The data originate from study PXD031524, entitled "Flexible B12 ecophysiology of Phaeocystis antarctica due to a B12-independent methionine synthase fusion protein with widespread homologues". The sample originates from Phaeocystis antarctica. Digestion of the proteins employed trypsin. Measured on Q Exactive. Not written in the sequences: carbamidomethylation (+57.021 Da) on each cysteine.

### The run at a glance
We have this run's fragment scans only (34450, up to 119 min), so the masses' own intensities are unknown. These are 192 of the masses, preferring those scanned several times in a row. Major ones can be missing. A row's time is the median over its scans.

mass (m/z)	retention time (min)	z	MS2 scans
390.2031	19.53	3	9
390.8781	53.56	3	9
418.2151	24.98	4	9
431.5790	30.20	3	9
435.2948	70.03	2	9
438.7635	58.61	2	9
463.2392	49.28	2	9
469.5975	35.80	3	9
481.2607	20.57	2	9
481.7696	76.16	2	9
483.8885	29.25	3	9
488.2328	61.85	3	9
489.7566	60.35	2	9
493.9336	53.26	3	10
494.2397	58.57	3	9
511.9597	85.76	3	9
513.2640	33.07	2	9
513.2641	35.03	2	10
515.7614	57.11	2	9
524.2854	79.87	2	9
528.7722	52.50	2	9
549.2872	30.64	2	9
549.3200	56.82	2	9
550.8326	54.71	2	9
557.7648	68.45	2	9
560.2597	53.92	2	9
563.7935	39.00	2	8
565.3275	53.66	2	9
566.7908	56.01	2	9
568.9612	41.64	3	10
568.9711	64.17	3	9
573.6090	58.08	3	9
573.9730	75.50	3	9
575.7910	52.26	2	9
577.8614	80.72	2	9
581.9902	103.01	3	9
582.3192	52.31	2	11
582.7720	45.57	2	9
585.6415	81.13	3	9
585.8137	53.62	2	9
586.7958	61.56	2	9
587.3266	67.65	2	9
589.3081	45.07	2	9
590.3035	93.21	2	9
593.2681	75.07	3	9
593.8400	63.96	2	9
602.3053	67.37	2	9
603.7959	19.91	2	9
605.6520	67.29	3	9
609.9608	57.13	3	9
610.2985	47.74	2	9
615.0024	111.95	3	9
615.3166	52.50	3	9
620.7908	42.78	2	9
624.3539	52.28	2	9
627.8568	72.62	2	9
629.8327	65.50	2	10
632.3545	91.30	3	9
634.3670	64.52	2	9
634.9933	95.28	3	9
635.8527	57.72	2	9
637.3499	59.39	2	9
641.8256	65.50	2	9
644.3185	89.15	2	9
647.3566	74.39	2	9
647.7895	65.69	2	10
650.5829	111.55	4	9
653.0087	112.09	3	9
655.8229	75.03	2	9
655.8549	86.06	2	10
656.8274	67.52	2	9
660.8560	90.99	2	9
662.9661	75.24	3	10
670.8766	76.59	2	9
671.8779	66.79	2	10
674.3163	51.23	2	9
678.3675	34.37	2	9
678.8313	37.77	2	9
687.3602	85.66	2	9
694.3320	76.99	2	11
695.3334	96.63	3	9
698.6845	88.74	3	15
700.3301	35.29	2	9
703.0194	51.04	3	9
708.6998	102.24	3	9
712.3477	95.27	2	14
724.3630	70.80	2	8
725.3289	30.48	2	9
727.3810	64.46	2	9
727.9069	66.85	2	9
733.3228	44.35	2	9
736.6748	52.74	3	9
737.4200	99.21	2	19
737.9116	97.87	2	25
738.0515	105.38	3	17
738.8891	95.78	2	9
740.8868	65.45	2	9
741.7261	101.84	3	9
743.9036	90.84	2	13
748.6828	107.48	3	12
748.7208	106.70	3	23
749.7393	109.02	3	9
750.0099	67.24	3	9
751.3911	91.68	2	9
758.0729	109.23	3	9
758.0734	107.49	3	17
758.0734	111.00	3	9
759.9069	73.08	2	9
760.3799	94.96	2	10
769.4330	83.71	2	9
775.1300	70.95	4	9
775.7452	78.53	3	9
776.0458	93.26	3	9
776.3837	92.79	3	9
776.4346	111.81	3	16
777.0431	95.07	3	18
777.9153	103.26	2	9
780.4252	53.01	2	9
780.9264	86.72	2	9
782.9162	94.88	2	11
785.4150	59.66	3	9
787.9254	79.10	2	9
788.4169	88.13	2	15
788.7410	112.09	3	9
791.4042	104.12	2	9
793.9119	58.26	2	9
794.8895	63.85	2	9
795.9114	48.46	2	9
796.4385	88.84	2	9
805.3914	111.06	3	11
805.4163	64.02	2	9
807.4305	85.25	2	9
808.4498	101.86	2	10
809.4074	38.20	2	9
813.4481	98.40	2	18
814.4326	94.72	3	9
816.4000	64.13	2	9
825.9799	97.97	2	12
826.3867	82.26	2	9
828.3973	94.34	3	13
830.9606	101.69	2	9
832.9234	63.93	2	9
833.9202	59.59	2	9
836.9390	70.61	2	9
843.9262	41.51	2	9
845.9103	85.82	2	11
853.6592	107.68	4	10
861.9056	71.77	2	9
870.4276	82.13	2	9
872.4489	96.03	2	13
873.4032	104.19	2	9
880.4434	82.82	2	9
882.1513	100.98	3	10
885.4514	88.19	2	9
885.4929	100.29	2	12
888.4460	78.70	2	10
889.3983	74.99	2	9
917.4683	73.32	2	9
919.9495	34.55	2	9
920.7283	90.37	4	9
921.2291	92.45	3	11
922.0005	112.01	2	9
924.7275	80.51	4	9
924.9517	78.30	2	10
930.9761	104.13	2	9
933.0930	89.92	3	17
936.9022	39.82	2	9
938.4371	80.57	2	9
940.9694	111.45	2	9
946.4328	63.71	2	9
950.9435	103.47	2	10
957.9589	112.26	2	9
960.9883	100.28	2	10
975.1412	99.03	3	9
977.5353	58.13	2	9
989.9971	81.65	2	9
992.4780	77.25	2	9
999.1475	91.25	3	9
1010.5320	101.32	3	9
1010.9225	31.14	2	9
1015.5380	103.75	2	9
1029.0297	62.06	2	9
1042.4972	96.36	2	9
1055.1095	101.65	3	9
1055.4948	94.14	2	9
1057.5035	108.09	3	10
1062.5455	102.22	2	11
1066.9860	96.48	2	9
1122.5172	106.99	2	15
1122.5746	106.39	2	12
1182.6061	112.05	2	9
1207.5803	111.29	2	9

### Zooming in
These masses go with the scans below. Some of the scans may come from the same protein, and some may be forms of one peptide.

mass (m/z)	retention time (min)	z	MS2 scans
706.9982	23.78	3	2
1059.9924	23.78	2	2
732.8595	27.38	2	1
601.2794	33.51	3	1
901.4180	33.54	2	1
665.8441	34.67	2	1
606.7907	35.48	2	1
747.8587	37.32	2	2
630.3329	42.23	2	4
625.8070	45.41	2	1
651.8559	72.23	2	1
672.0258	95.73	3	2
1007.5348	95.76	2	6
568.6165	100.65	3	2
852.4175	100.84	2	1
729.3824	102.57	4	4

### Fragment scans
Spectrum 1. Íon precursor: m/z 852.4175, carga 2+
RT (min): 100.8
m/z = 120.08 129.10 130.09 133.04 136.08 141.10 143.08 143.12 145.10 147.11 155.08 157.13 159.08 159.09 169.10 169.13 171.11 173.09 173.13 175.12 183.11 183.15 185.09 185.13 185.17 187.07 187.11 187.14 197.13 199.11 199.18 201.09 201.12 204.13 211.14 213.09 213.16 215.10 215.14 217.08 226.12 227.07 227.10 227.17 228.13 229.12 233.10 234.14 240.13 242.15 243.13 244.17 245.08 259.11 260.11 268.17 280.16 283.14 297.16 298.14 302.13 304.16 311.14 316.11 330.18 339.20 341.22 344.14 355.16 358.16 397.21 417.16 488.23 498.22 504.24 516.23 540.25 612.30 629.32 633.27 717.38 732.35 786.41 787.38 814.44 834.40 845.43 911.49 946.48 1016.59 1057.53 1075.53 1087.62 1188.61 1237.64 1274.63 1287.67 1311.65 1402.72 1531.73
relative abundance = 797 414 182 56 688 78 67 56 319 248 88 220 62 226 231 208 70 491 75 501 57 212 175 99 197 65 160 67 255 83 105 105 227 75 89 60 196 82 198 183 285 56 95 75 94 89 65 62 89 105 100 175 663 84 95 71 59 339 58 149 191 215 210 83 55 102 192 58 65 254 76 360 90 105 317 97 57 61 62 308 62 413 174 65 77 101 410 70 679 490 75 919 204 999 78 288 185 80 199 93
Matched peaks: 175.12 [y1 +R], 304.16 [y2 +E], 504.24 [y4 +AE], 732.35 [y6 +VE], 845.43 [y7 +L], 946.48 [y8 +T], 1075.53 [y9 +E], 1188.61 [y10 +L], 1287.67 [y11 +V], 1402.72 [y12 +D], 1531.73 [y13 +E], 173.09 [b2 +TA], 302.13 [b3 +E], 417.16 [b4 +D], 516.23 [b5 +V], 629.32 [b6 +L], 155.08 [b2-H2O], 498.22 [b5-H2O], 145.10 [a2], 488.23 [a5], 316.11 [int AED], 344.14 [int EDV]
Proposed peptide: TAEDVLETLVEAEER, high, 99%

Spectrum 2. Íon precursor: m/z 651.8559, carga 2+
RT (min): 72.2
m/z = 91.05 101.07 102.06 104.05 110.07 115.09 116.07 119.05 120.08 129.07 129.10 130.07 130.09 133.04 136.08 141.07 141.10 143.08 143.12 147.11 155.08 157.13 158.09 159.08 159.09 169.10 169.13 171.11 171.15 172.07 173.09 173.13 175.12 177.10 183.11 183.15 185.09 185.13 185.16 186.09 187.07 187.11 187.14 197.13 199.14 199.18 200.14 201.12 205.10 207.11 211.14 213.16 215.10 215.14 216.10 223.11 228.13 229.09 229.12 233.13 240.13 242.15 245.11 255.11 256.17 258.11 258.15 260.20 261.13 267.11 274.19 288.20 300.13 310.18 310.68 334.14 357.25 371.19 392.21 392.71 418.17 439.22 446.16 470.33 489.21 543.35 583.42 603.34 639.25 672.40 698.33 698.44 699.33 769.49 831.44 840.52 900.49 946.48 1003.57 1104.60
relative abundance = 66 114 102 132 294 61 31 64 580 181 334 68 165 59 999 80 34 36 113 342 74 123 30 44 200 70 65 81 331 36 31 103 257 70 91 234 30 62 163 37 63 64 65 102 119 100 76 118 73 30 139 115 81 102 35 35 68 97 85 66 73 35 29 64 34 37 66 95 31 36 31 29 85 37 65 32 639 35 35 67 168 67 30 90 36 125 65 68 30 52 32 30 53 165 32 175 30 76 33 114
Matched peaks: 147.11 [y1 +K], 260.20 [y2 +L], 357.25 [y3 +P], 470.33 [y4 +L], 583.42 [y5 +L], 698.44 [y6 +D], 769.49 [y7 +A], 840.52 [y8 +A], 1003.57 [y9 +Y], 129.07 [b2 +AG], 186.09 [b3 +G], 300.13 [b4 +N], 129.10 [y1-H2O], 130.09 [y1-NH3], 446.16 [b5-NH3], 101.07 [a2], 158.09 [a3], 229.09 [int GGN], 258.11 [int AAD], 371.19 [int AADL], 136.08 [immonium Y]
Proposed peptide: AGGNYAADLLPLK, high, 99%

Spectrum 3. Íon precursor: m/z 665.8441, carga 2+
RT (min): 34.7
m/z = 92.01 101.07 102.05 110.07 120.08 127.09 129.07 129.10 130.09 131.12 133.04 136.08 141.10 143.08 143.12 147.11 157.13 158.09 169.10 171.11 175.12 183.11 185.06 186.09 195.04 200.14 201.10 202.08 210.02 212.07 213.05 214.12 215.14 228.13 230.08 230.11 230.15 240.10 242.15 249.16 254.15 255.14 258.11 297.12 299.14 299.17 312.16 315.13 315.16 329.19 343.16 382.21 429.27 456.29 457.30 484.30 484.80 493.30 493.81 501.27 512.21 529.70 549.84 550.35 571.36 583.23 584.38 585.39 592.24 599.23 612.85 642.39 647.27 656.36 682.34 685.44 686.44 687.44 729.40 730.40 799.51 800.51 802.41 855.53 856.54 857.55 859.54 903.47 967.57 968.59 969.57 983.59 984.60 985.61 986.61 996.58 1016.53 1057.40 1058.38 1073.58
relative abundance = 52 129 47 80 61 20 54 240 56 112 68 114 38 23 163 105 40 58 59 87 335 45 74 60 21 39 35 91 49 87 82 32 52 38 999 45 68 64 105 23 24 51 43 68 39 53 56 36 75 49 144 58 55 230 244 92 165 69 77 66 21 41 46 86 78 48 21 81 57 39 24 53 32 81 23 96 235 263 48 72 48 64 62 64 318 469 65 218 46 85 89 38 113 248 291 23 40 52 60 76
Matched peaks: 175.12 [y1 +R], 571.36 [y5], 642.39 [y6 +A], 802.41 [y7 +C], 903.47 [y8 +T], 1073.58 [y10 +GI], 258.11 [b2 +EQ], 315.13 [b3 +G], 158.09 [y1-NH3], 456.29 [y4-H2O], 240.10 [b2-H2O], 297.12 [b3-H2O], 102.05 [a1], 230.11 [a2], 101.07 [immonium Q], 133.04 [immonium C(cam)]
Proposed peptide: EQGITCAPVTVR, fairly high, 90%

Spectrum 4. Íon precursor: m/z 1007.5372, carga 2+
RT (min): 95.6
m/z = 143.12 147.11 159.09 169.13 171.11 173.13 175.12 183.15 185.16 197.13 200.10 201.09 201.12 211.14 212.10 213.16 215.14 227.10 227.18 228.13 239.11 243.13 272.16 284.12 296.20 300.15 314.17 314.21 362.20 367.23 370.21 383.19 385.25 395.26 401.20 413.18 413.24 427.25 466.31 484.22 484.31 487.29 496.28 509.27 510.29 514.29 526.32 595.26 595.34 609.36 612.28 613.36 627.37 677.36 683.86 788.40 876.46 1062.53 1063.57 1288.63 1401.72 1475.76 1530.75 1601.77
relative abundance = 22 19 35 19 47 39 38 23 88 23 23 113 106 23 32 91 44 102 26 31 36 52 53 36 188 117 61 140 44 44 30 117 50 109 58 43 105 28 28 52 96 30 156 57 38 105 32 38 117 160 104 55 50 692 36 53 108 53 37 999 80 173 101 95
Matched peaks: 147.11 [y1 +K], 362.20 [y4 +GGT], 509.27 [y5 +F], 677.36 [y7 +PA], 876.46 [y9 +AQ], 1062.53 [y10 +W], 1288.63 [y12 +PE], 1401.72 [y13 +I], 1530.75 [y14 +E], 213.16 [b2 +LV], 314.21 [b3 +T], 484.31 [b5 +VA], 613.36 [b6 +E], 788.40 [y8-NH3], 296.20 [b3-H2O], 395.26 [b4-H2O], 466.31 [b5-H2O], 595.34 [b6-H2O], 185.16 [a2], 143.12 [int VA-CO], 171.11 [int VA], 173.13 [int VT-CO], 183.15 [int IP-CO], 200.10 [int AQ], 201.09 [int AE], 201.12 [int VT], 211.14 [int IP], 215.14 [int EI-CO], 227.10 [int PE], 243.13 [int EI], 272.16 [int TVA], 300.15 [int VAE], 314.17 [int AEI], 401.20 [int TVAE], 413.18 [int PEW], 413.24 [int VAEI], 484.22 [int PEWA], 612.28 [int PEWAQ], 159.09 [immonium W]
Proposed peptide: LVTVAEIPEWAQPAFGGTK, high, 99%

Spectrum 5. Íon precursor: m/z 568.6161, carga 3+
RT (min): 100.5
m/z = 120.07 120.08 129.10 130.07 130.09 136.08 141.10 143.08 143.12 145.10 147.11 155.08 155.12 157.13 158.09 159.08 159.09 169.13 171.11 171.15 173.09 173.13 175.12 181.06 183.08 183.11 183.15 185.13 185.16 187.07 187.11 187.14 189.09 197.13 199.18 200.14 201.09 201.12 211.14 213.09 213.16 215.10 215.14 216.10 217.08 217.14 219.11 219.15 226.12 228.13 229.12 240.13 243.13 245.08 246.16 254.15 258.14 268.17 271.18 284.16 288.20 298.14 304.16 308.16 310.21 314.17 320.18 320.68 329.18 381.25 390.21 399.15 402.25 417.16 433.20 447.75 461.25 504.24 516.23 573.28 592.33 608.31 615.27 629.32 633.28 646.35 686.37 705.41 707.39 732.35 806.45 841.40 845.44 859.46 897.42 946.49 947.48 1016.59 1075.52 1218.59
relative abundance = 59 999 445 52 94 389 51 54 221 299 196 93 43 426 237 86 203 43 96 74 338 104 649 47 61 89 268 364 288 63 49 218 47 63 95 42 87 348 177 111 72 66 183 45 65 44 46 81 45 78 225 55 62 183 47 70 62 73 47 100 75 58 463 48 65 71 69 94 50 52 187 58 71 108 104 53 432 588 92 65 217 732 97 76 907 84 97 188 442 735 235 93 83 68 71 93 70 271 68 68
The same neutral mass as scan 1, in a different charge state and at about the same time. Shared peaks include scan 1's b6, y1, y2, y4, y6, y7, y8 and y9.
Matched peaks: 175.12 [y1 +R], 304.16 [y2 +E], 433.20 [y3 +E], 504.24 [y4 +A], 633.28 [y5 +E], 732.35 [y6 +V], 845.44 [y7 +L], 946.49 [y8 +T], 1075.52 [y9 +E], 173.09 [b2 +TA], 417.16 [b4 +ED], 516.23 [b5 +V], 629.32 [b6 +L], 158.09 [y1-NH3], 615.27 [y5-H2O], 155.08 [b2-H2O], 399.15 [b4-H2O], 841.40 [b8-H2O], 145.10 [a2]
Proposed peptide: TAEDVLETLVEAEER, high, 99%

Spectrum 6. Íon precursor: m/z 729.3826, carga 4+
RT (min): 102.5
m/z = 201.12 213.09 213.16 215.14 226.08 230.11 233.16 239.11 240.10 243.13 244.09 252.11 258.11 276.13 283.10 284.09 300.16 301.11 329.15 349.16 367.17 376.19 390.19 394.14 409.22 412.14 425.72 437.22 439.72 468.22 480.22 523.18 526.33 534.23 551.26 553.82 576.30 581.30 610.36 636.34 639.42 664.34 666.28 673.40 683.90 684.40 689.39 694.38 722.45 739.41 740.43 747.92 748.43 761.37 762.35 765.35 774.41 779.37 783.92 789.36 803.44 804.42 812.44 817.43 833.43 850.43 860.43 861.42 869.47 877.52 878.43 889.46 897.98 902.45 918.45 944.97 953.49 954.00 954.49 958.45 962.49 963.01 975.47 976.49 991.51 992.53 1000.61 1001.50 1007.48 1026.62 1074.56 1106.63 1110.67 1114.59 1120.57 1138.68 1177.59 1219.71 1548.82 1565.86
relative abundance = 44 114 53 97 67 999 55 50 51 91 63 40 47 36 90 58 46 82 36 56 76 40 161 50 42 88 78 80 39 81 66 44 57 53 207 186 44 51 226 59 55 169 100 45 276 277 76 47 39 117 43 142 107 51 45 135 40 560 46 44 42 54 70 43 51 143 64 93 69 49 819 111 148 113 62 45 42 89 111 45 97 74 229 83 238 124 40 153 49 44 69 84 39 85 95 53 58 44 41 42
Matched peaks: none
Proposed peptide: not identified

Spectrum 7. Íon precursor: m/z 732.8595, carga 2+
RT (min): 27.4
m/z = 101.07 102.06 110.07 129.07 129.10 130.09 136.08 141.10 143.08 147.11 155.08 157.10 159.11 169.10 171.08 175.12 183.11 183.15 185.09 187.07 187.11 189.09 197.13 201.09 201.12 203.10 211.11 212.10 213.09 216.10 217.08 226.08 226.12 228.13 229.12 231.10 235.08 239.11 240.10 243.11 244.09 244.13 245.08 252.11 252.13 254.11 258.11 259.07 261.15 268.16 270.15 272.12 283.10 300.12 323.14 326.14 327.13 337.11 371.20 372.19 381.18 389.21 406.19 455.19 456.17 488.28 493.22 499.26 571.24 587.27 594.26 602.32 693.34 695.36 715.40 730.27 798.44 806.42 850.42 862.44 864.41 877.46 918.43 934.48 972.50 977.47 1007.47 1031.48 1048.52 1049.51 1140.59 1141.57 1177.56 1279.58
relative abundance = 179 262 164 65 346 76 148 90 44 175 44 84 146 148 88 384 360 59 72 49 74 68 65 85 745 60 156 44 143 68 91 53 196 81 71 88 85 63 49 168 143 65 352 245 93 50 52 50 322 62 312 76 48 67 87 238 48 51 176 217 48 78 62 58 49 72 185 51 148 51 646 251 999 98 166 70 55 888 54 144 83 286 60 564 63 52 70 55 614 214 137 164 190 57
Matched peaks: 175.12 [y1 +R], 406.19 [y3 +CA], 493.22 [y4 +S], 594.26 [y5 +T], 693.34 [y6 +V], 806.42 [y7 +I], 877.46 [y8 +A], 934.48 [y9 +G], 1048.52 [y10 +N], 1177.56 [y11 +E], 187.11 [b2 +VS], 972.50 [b10], 1031.48 [y10-NH3], 169.10 [b2-H2O], 270.15 [b3-H2O], 571.24 [b6-NH3], 159.11 [a2], 243.11 [int NGA], 102.06 [immonium E]
Proposed peptide: VSTENGAIVTSCAR, high, 99%
Likely co-fragmented peptide: EVDEQM[Oxidation]LNVQNK, 2+, precursor 731.85. Ions: 147.11 [y1], 229.12 [b2], 261.15 [y2], 389.21 [y3], 488.28 [y4], 602.32 [y5], 862.44 [y7]

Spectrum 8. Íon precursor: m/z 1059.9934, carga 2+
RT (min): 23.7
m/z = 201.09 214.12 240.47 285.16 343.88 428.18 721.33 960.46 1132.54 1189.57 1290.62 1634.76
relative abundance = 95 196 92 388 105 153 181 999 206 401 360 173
Matched peaks: 721.33 [y7], 960.46 [y10 +PAA], 1132.54 [y12 +AT], 1189.57 [y13 +G], 1290.62 [y14 +T], 1634.76 [y18], 214.12 [b3 +AAA], 285.16 [b4 +A], 201.09 [int AE]
Proposed peptide: AAAAAEGDTATGATPAASTDAEAK, fairly high, 90%

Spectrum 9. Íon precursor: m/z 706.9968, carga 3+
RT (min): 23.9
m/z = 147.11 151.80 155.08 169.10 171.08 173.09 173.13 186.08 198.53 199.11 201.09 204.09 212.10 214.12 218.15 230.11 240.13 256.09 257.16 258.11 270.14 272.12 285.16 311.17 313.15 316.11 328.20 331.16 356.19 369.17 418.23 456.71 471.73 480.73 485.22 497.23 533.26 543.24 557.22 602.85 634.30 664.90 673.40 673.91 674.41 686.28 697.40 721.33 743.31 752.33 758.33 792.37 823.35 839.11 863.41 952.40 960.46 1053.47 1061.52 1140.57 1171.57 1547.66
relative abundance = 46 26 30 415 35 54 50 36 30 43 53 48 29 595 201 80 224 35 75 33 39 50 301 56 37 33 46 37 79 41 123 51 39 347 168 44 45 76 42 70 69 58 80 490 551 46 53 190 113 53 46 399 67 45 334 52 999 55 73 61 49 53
The same neutral mass as scan 8, in a different charge state and at about the same time. Recurring here: scan 8's b3, b4, y7 and y10.
Matched peaks: 147.11 [y1 +K], 218.15 [y2 +A], 418.23 [y4 +AE], 533.26 [y5 +D], 634.30 [y6 +T], 721.33 [y7 +S], 792.37 [y8 +A], 863.41 [y9 +A], 960.46 [y10 +P], 480.73 [y10²⁺], 214.12 [b3 +AAA], 285.16 [b4 +A], 356.19 [b5 +A], 758.33 [b9], 471.73 [y10-H2O²⁺], 257.16 [a4], 328.20 [a5], 155.08 [int TA-H2O], 169.10 [int PA], 173.09 [int TA], 199.11 [int TP], 201.09 [int AE], 212.10 [int ATG-H2O], 230.11 [int ATG], 240.13 [int PAA], 258.11 [int AEG], 270.14 [int ATP], 272.12 [int AAE], 316.11 [int DAE], 331.16 [int TATG], 543.24 [int PAASTD]
Proposed peptide: AAAAAEGDTATGATPAASTDAEAK, high, 99%

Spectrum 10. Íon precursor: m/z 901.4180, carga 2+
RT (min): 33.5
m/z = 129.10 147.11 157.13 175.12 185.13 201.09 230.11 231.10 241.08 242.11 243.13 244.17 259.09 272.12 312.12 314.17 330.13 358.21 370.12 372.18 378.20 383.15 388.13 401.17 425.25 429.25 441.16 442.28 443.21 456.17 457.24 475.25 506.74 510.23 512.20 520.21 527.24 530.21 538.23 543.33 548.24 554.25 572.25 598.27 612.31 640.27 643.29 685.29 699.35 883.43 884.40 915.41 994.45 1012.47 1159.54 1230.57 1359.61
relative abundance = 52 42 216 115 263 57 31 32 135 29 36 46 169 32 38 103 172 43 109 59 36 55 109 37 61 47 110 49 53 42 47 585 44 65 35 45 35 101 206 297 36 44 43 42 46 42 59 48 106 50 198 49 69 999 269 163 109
Matched peaks: 147.11 [y1 +K], 378.20 [y4 +GSS], 475.25 [y5 +P], 612.31 [y6 +H], 699.35 [y7 +S], 915.41 [y9 +SE], 1012.47 [y10 +P], 506.74 [y10²⁺], 1159.54 [y11 +F], 1230.57 [y12 +A], 1359.61 [y13 +E], 185.13 [b2 +AL], 314.17 [b3 +E], 443.21 [b4 +E], 572.25 [b5 +E], 643.29 [b6 +A], 129.10 [y1-H2O], 457.24 [y5-H2O], 994.45 [y10-H2O], 554.25 [b5-H2O], 157.13 [a2], 201.09 [int EA], 231.10 [int EE-CO], 241.08 [int EE-H2O], 242.11 [int PGS], 243.13 [int LE], 259.09 [int EE], 312.12 [int EEA-H2O], 330.13 [int EEA], 370.12 [int EEE-H2O], 372.18 [int LEE], 388.13 [int EEE], 401.17 [int PSES], 538.23 [int PSESH]
Proposed peptide: ALEEEAFPSESHPGSSK, high, 99%

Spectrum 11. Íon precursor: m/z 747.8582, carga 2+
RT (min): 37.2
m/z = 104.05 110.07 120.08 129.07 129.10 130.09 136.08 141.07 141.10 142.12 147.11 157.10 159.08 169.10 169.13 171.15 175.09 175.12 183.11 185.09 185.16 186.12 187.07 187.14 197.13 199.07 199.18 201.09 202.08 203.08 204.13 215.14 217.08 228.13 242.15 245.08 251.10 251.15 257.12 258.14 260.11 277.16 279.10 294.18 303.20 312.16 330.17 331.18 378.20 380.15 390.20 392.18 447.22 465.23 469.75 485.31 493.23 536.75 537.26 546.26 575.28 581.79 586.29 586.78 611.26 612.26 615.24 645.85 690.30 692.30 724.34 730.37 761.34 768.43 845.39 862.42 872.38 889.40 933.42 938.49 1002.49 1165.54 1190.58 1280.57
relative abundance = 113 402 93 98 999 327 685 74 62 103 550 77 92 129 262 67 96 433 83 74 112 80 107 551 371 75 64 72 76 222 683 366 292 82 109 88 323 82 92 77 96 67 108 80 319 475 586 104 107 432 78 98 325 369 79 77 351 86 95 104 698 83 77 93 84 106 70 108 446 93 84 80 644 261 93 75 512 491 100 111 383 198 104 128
Matched peaks: 147.11 [y1 +K], 390.20 [y3 +NE], 447.22 [y4 +G], 575.28 [y6 +GA], 690.30 [y7 +D], 761.34 [y8 +A], 889.40 [y9 +Q], 1002.49 [y10 +L], 1165.54 [y11 +Y], 1280.57 [y12 +D], 215.14 [b2 +IT], 330.17 [b3 +D], 493.23 [b4 +Y], 129.10 [y1-H2O], 130.09 [y1-NH3], 258.14 [y2-H2O], 872.38 [y9-NH3], 197.13 [b2-H2O], 312.16 [b3-H2O], 187.14 [a2], 465.23 [a4], 129.07 [int GA], 159.08 [int AD-CO], 187.07 [int AD], 199.07 [int TD-H2O], 217.08 [int TD], 242.15 [int LQ], 251.10 [int DY-CO], 277.16 [int YL], 279.10 [int DY], 380.15 [int TDY], 392.18 [int DYL], 136.08 [immonium Y]
Proposed peptide: ITDYLQADGAGNEK, high, 99%

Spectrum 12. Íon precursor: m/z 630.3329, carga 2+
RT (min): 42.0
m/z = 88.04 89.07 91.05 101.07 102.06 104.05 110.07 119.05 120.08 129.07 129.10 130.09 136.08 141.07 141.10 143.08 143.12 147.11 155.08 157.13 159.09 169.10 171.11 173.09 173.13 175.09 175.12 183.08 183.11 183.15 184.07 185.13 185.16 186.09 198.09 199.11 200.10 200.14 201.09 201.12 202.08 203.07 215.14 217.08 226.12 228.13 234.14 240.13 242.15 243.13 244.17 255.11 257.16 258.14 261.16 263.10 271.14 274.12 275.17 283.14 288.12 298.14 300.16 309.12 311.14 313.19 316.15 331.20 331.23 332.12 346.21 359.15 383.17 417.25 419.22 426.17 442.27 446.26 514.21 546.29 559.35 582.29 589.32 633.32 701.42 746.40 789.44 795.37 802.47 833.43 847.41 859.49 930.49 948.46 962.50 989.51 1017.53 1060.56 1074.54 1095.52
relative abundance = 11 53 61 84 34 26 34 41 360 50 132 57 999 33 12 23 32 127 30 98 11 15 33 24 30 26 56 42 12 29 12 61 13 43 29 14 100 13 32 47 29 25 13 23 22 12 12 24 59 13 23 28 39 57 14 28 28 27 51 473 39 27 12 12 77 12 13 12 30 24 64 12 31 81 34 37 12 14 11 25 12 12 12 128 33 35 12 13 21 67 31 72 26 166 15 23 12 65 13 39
Matched peaks: 147.11 [y1 +K], 261.16 [y3 +GG], 419.22 [y5 +GT], 847.41 [y8 +NWQ], 1074.54 [y11 +GAV], 185.13 [b2 +AL], 242.15 [b3 +G], 313.19 [b4 +A], 129.10 [y1-H2O], 130.09 [y1-NH3], 1095.52 [b12-NH3], 157.13 [a2], 101.07 [immonium Q], 159.09 [immonium W]
Proposed peptide: ALGAVNWQGTGGK at M+1, very low, 15% / AQAEATVAELTR, very low, 15%
The fragments do not clearly separate these candidates.

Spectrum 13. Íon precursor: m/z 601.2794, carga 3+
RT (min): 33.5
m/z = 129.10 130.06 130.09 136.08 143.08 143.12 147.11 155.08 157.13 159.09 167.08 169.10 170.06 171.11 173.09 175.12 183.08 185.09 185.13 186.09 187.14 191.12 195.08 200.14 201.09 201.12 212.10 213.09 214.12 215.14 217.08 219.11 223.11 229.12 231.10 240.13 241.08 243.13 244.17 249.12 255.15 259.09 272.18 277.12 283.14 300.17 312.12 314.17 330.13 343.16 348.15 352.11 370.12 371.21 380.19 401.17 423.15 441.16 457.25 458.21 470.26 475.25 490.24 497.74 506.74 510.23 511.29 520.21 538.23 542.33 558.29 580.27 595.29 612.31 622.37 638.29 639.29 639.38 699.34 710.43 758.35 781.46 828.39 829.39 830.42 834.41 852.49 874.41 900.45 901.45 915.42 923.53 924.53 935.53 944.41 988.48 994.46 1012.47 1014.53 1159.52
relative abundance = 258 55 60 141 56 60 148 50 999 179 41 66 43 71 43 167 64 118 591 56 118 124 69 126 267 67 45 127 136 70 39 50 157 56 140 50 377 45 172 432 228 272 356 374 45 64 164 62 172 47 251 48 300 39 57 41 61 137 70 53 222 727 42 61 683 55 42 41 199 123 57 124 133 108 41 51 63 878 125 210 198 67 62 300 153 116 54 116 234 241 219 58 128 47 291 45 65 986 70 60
The same neutral mass as scan 10, in a different charge state and at about the same time. Shared peaks include that scan's b3, y1, y5, y6, y7, y9, y10 and y10²⁺.
Matched peaks: 147.11 [y1 +K], 475.25 [y5], 612.31 [y6 +H], 699.34 [y7 +S], 828.39 [y8 +E], 915.42 [y9 +S], 458.21 [y9²⁺], 1012.47 [y10 +P], 506.74 [y10²⁺], 580.27 [y11²⁺ +F], 185.13 [b2 +AL], 314.17 [b3 +E], 129.10 [y1-H2O], 130.09 [y1-NH3], 457.25 [y5-H2O], 994.46 [y10-H2O], 497.74 [y10-H2O²⁺], 157.13 [a2], 312.12 [int EEA-H2O], 330.13 [int EEA], 401.17 [int PSES], 538.23 [int PSESH]
Proposed peptide: ALEEEAFPSESHPGSSK, high, 99%
Likely co-fragmented peptide: FEAAAAPPGQLK, 2+, precursor 600.32. Ions: 277.12 [b2], 348.15 [b3], 542.33 [y5], 639.38 [y6], 781.46 [y8], 923.53 [y10]

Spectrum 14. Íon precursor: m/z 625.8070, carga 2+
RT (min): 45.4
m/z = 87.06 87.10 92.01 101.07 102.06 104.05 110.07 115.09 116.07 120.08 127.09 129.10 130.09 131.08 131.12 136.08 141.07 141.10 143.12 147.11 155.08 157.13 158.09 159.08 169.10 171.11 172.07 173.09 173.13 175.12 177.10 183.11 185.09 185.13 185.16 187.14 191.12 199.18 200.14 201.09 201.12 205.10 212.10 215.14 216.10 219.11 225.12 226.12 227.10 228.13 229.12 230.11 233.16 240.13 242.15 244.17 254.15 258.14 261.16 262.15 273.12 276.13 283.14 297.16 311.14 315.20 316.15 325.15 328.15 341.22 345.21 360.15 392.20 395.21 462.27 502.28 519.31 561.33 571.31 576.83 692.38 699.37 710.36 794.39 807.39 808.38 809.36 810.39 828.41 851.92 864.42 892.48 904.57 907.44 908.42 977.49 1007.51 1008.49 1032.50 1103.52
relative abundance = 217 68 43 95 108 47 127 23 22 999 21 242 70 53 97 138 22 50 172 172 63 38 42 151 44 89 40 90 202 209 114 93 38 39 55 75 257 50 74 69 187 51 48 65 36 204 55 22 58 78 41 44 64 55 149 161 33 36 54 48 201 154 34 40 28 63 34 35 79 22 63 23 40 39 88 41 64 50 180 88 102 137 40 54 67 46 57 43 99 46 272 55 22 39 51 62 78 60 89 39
Matched peaks: 147.11 [y1 +K], 244.17 [y2 +P], 345.21 [y3 +T], 571.31 [y5 +PE], 699.37 [y7 +GA], 828.41 [y8 +E], 1032.50 [y10 +GF], 219.11 [b2 +FA], 276.13 [b3 +G], 129.10 [y1-H2O], 130.09 [y1-NH3], 191.12 [a2], 226.12 [int GAP], 328.15 [int PET], 102.06 [immonium E], 120.08 [immonium F]
Proposed peptide: FAGFEGAPETPK, high, 99%

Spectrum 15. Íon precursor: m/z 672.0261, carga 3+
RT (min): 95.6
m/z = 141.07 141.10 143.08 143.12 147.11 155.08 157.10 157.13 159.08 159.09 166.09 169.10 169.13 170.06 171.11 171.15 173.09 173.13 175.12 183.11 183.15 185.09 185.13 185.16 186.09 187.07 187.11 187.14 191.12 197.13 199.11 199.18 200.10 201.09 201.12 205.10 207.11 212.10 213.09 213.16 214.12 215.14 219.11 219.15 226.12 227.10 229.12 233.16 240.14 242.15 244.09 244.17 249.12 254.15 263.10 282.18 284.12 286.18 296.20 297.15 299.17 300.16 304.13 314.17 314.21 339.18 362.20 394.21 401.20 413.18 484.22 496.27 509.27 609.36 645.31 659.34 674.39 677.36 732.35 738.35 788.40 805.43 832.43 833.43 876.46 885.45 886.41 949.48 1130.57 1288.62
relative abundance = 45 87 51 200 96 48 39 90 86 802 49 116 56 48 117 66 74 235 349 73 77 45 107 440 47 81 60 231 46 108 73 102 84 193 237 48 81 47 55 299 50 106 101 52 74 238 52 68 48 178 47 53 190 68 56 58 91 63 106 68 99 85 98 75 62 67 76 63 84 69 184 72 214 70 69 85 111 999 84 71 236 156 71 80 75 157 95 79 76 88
Same neutral mass as scan 4, in a different charge state and at about the same time. Shared peaks include that scan's b2, b3, y1, y4, y5, y7, y9 and y12.
Matched peaks: 147.11 [y1 +K], 362.20 [y4 +GGT], 509.27 [y5 +F], 677.36 [y7 +PA], 339.18 [y7²⁺], 805.43 [y8 +Q], 876.46 [y9 +A], 1288.62 [y12 +PEW], 213.16 [b2 +LV], 314.21 [b3 +T], 173.09 [y4-NH3²⁺], 659.34 [y7-H2O], 788.40 [y8-NH3], 394.21 [y8-H2O²⁺], 296.20 [b3-H2O], 185.16 [a2], 297.15 [int AQP], 300.16 [int VAE], 314.17 [int AEI], 401.20 [int TVAE], 413.18 [int PEW], 484.22 [int PEWA], 159.09 [immonium W]
Proposed peptide: LVTVAEIPEWAQPAFGGTK, high, 99%

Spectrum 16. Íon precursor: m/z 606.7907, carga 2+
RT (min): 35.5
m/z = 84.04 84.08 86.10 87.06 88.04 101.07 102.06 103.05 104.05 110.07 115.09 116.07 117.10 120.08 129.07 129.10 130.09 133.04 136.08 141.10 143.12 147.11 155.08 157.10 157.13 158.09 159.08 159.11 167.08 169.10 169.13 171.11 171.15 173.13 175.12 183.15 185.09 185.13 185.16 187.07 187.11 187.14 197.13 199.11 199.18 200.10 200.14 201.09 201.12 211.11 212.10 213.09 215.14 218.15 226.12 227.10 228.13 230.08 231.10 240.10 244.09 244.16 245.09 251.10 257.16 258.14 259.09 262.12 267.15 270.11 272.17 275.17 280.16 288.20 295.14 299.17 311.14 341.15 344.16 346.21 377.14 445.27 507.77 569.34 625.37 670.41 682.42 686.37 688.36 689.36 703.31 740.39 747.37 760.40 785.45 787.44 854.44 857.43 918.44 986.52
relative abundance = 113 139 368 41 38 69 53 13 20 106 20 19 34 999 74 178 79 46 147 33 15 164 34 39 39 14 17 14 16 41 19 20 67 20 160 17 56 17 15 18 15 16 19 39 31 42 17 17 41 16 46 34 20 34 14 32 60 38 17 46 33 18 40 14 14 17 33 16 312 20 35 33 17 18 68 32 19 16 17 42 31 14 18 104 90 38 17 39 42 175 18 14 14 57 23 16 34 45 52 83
Matched peaks: 147.11 [y1 +K], 275.17 [y2 +Q], 346.21 [y3 +A], 445.27 [y4 +V], 689.36 [y6 +PM[Oxidation]], 918.44 [y8 +ND], 295.14 [b2 +FF], 129.10 [y1-H2O], 130.09 [y1-NH3], 257.16 [y2-H2O], 258.14 [y2-NH3], 625.37 [y6-CH4SO], 740.39 [y7-CH4SO], 854.44 [y8-CH4SO], 267.15 [a2], 299.17 [int VAQ], 344.16 [int PM[Oxidation]V], 377.14 [int FND], 84.04 [immonium Q-NH3], 84.08 [immonium K-NH3], 87.06 [immonium N], 88.04 [immonium D], 101.07 [immonium Q], 104.05 [immonium M], 120.08 [immonium F]
Proposed peptide: FFNDPM[Oxidation]VAQK, high, 99%

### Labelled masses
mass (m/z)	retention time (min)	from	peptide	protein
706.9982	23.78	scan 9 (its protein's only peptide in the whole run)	AAAAAEGDTATGATPAASTDAEAK	histone deacetylase (A0A7S0ND26) (rests on one peptide)
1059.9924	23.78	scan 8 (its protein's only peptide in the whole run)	AAAAAEGDTATGATPAASTDAEAK	histone deacetylase (A0A7S0ND26) (rests on one peptide)
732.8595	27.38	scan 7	VSTENGAIVTSCAR	Dynein heavy chain ATP-binding dynein motor region domain-containing protein (A0A7S0EWK0)
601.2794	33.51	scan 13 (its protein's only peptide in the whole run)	ALEEEAFPSESHPGSSK	Sodium/hydrogen exchanger (A0A7S0NFQ9) (rests on one peptide)
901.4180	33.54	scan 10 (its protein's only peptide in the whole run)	ALEEEAFPSESHPGSSK	Sodium/hydrogen exchanger (A0A7S0NFQ9) (rests on one peptide)
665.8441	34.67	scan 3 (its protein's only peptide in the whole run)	EQGITCAPVTVR	histone acetyltransferase (A0A7S0HXY0) (rests on one peptide)
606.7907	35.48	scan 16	FFNDPM[Oxidation]VAQK	Helicase ATP-binding domain-containing protein (A0A7S0HQI1)
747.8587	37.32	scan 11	ITDYLQADGAGNEK	Helicase ATP-binding domain-containing protein (A0A7S0HQI1)
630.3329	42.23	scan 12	ALGAVNWQGTGGK at M+1 (only a guess)	-
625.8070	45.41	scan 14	FAGFEGAPETPK	tRNA-binding domain-containing protein (A0A7S0I019)
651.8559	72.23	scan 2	AGGNYAADLLPLK	a variant or close relative of Branched-chain-amino-acid transaminase (A0A7S0H6X8)
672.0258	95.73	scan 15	LVTVAEIPEWAQPAFGGTK	Helicase ATP-binding domain-containing protein (A0A7S0HQI1)
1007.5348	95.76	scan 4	LVTVAEIPEWAQPAFGGTK	Helicase ATP-binding domain-containing protein (A0A7S0HQI1)
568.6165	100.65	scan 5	TAEDVLETLVEAEER	Helicase ATP-binding domain-containing protein (A0A7S0HQI1)
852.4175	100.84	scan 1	TAEDVLETLVEAEER	Helicase ATP-binding domain-containing protein (A0A7S0HQI1)
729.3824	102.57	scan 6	unlabelled	-

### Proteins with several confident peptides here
- Scans 1, 4, 5, 11, 15 and 16: 4 peptides of Helicase ATP-binding domain-containing protein (PANT1444_LOCUS15776, A0A7S0HQI1). These scans cover residues 173-186, 272-296 and 473-491 of its 591 residues.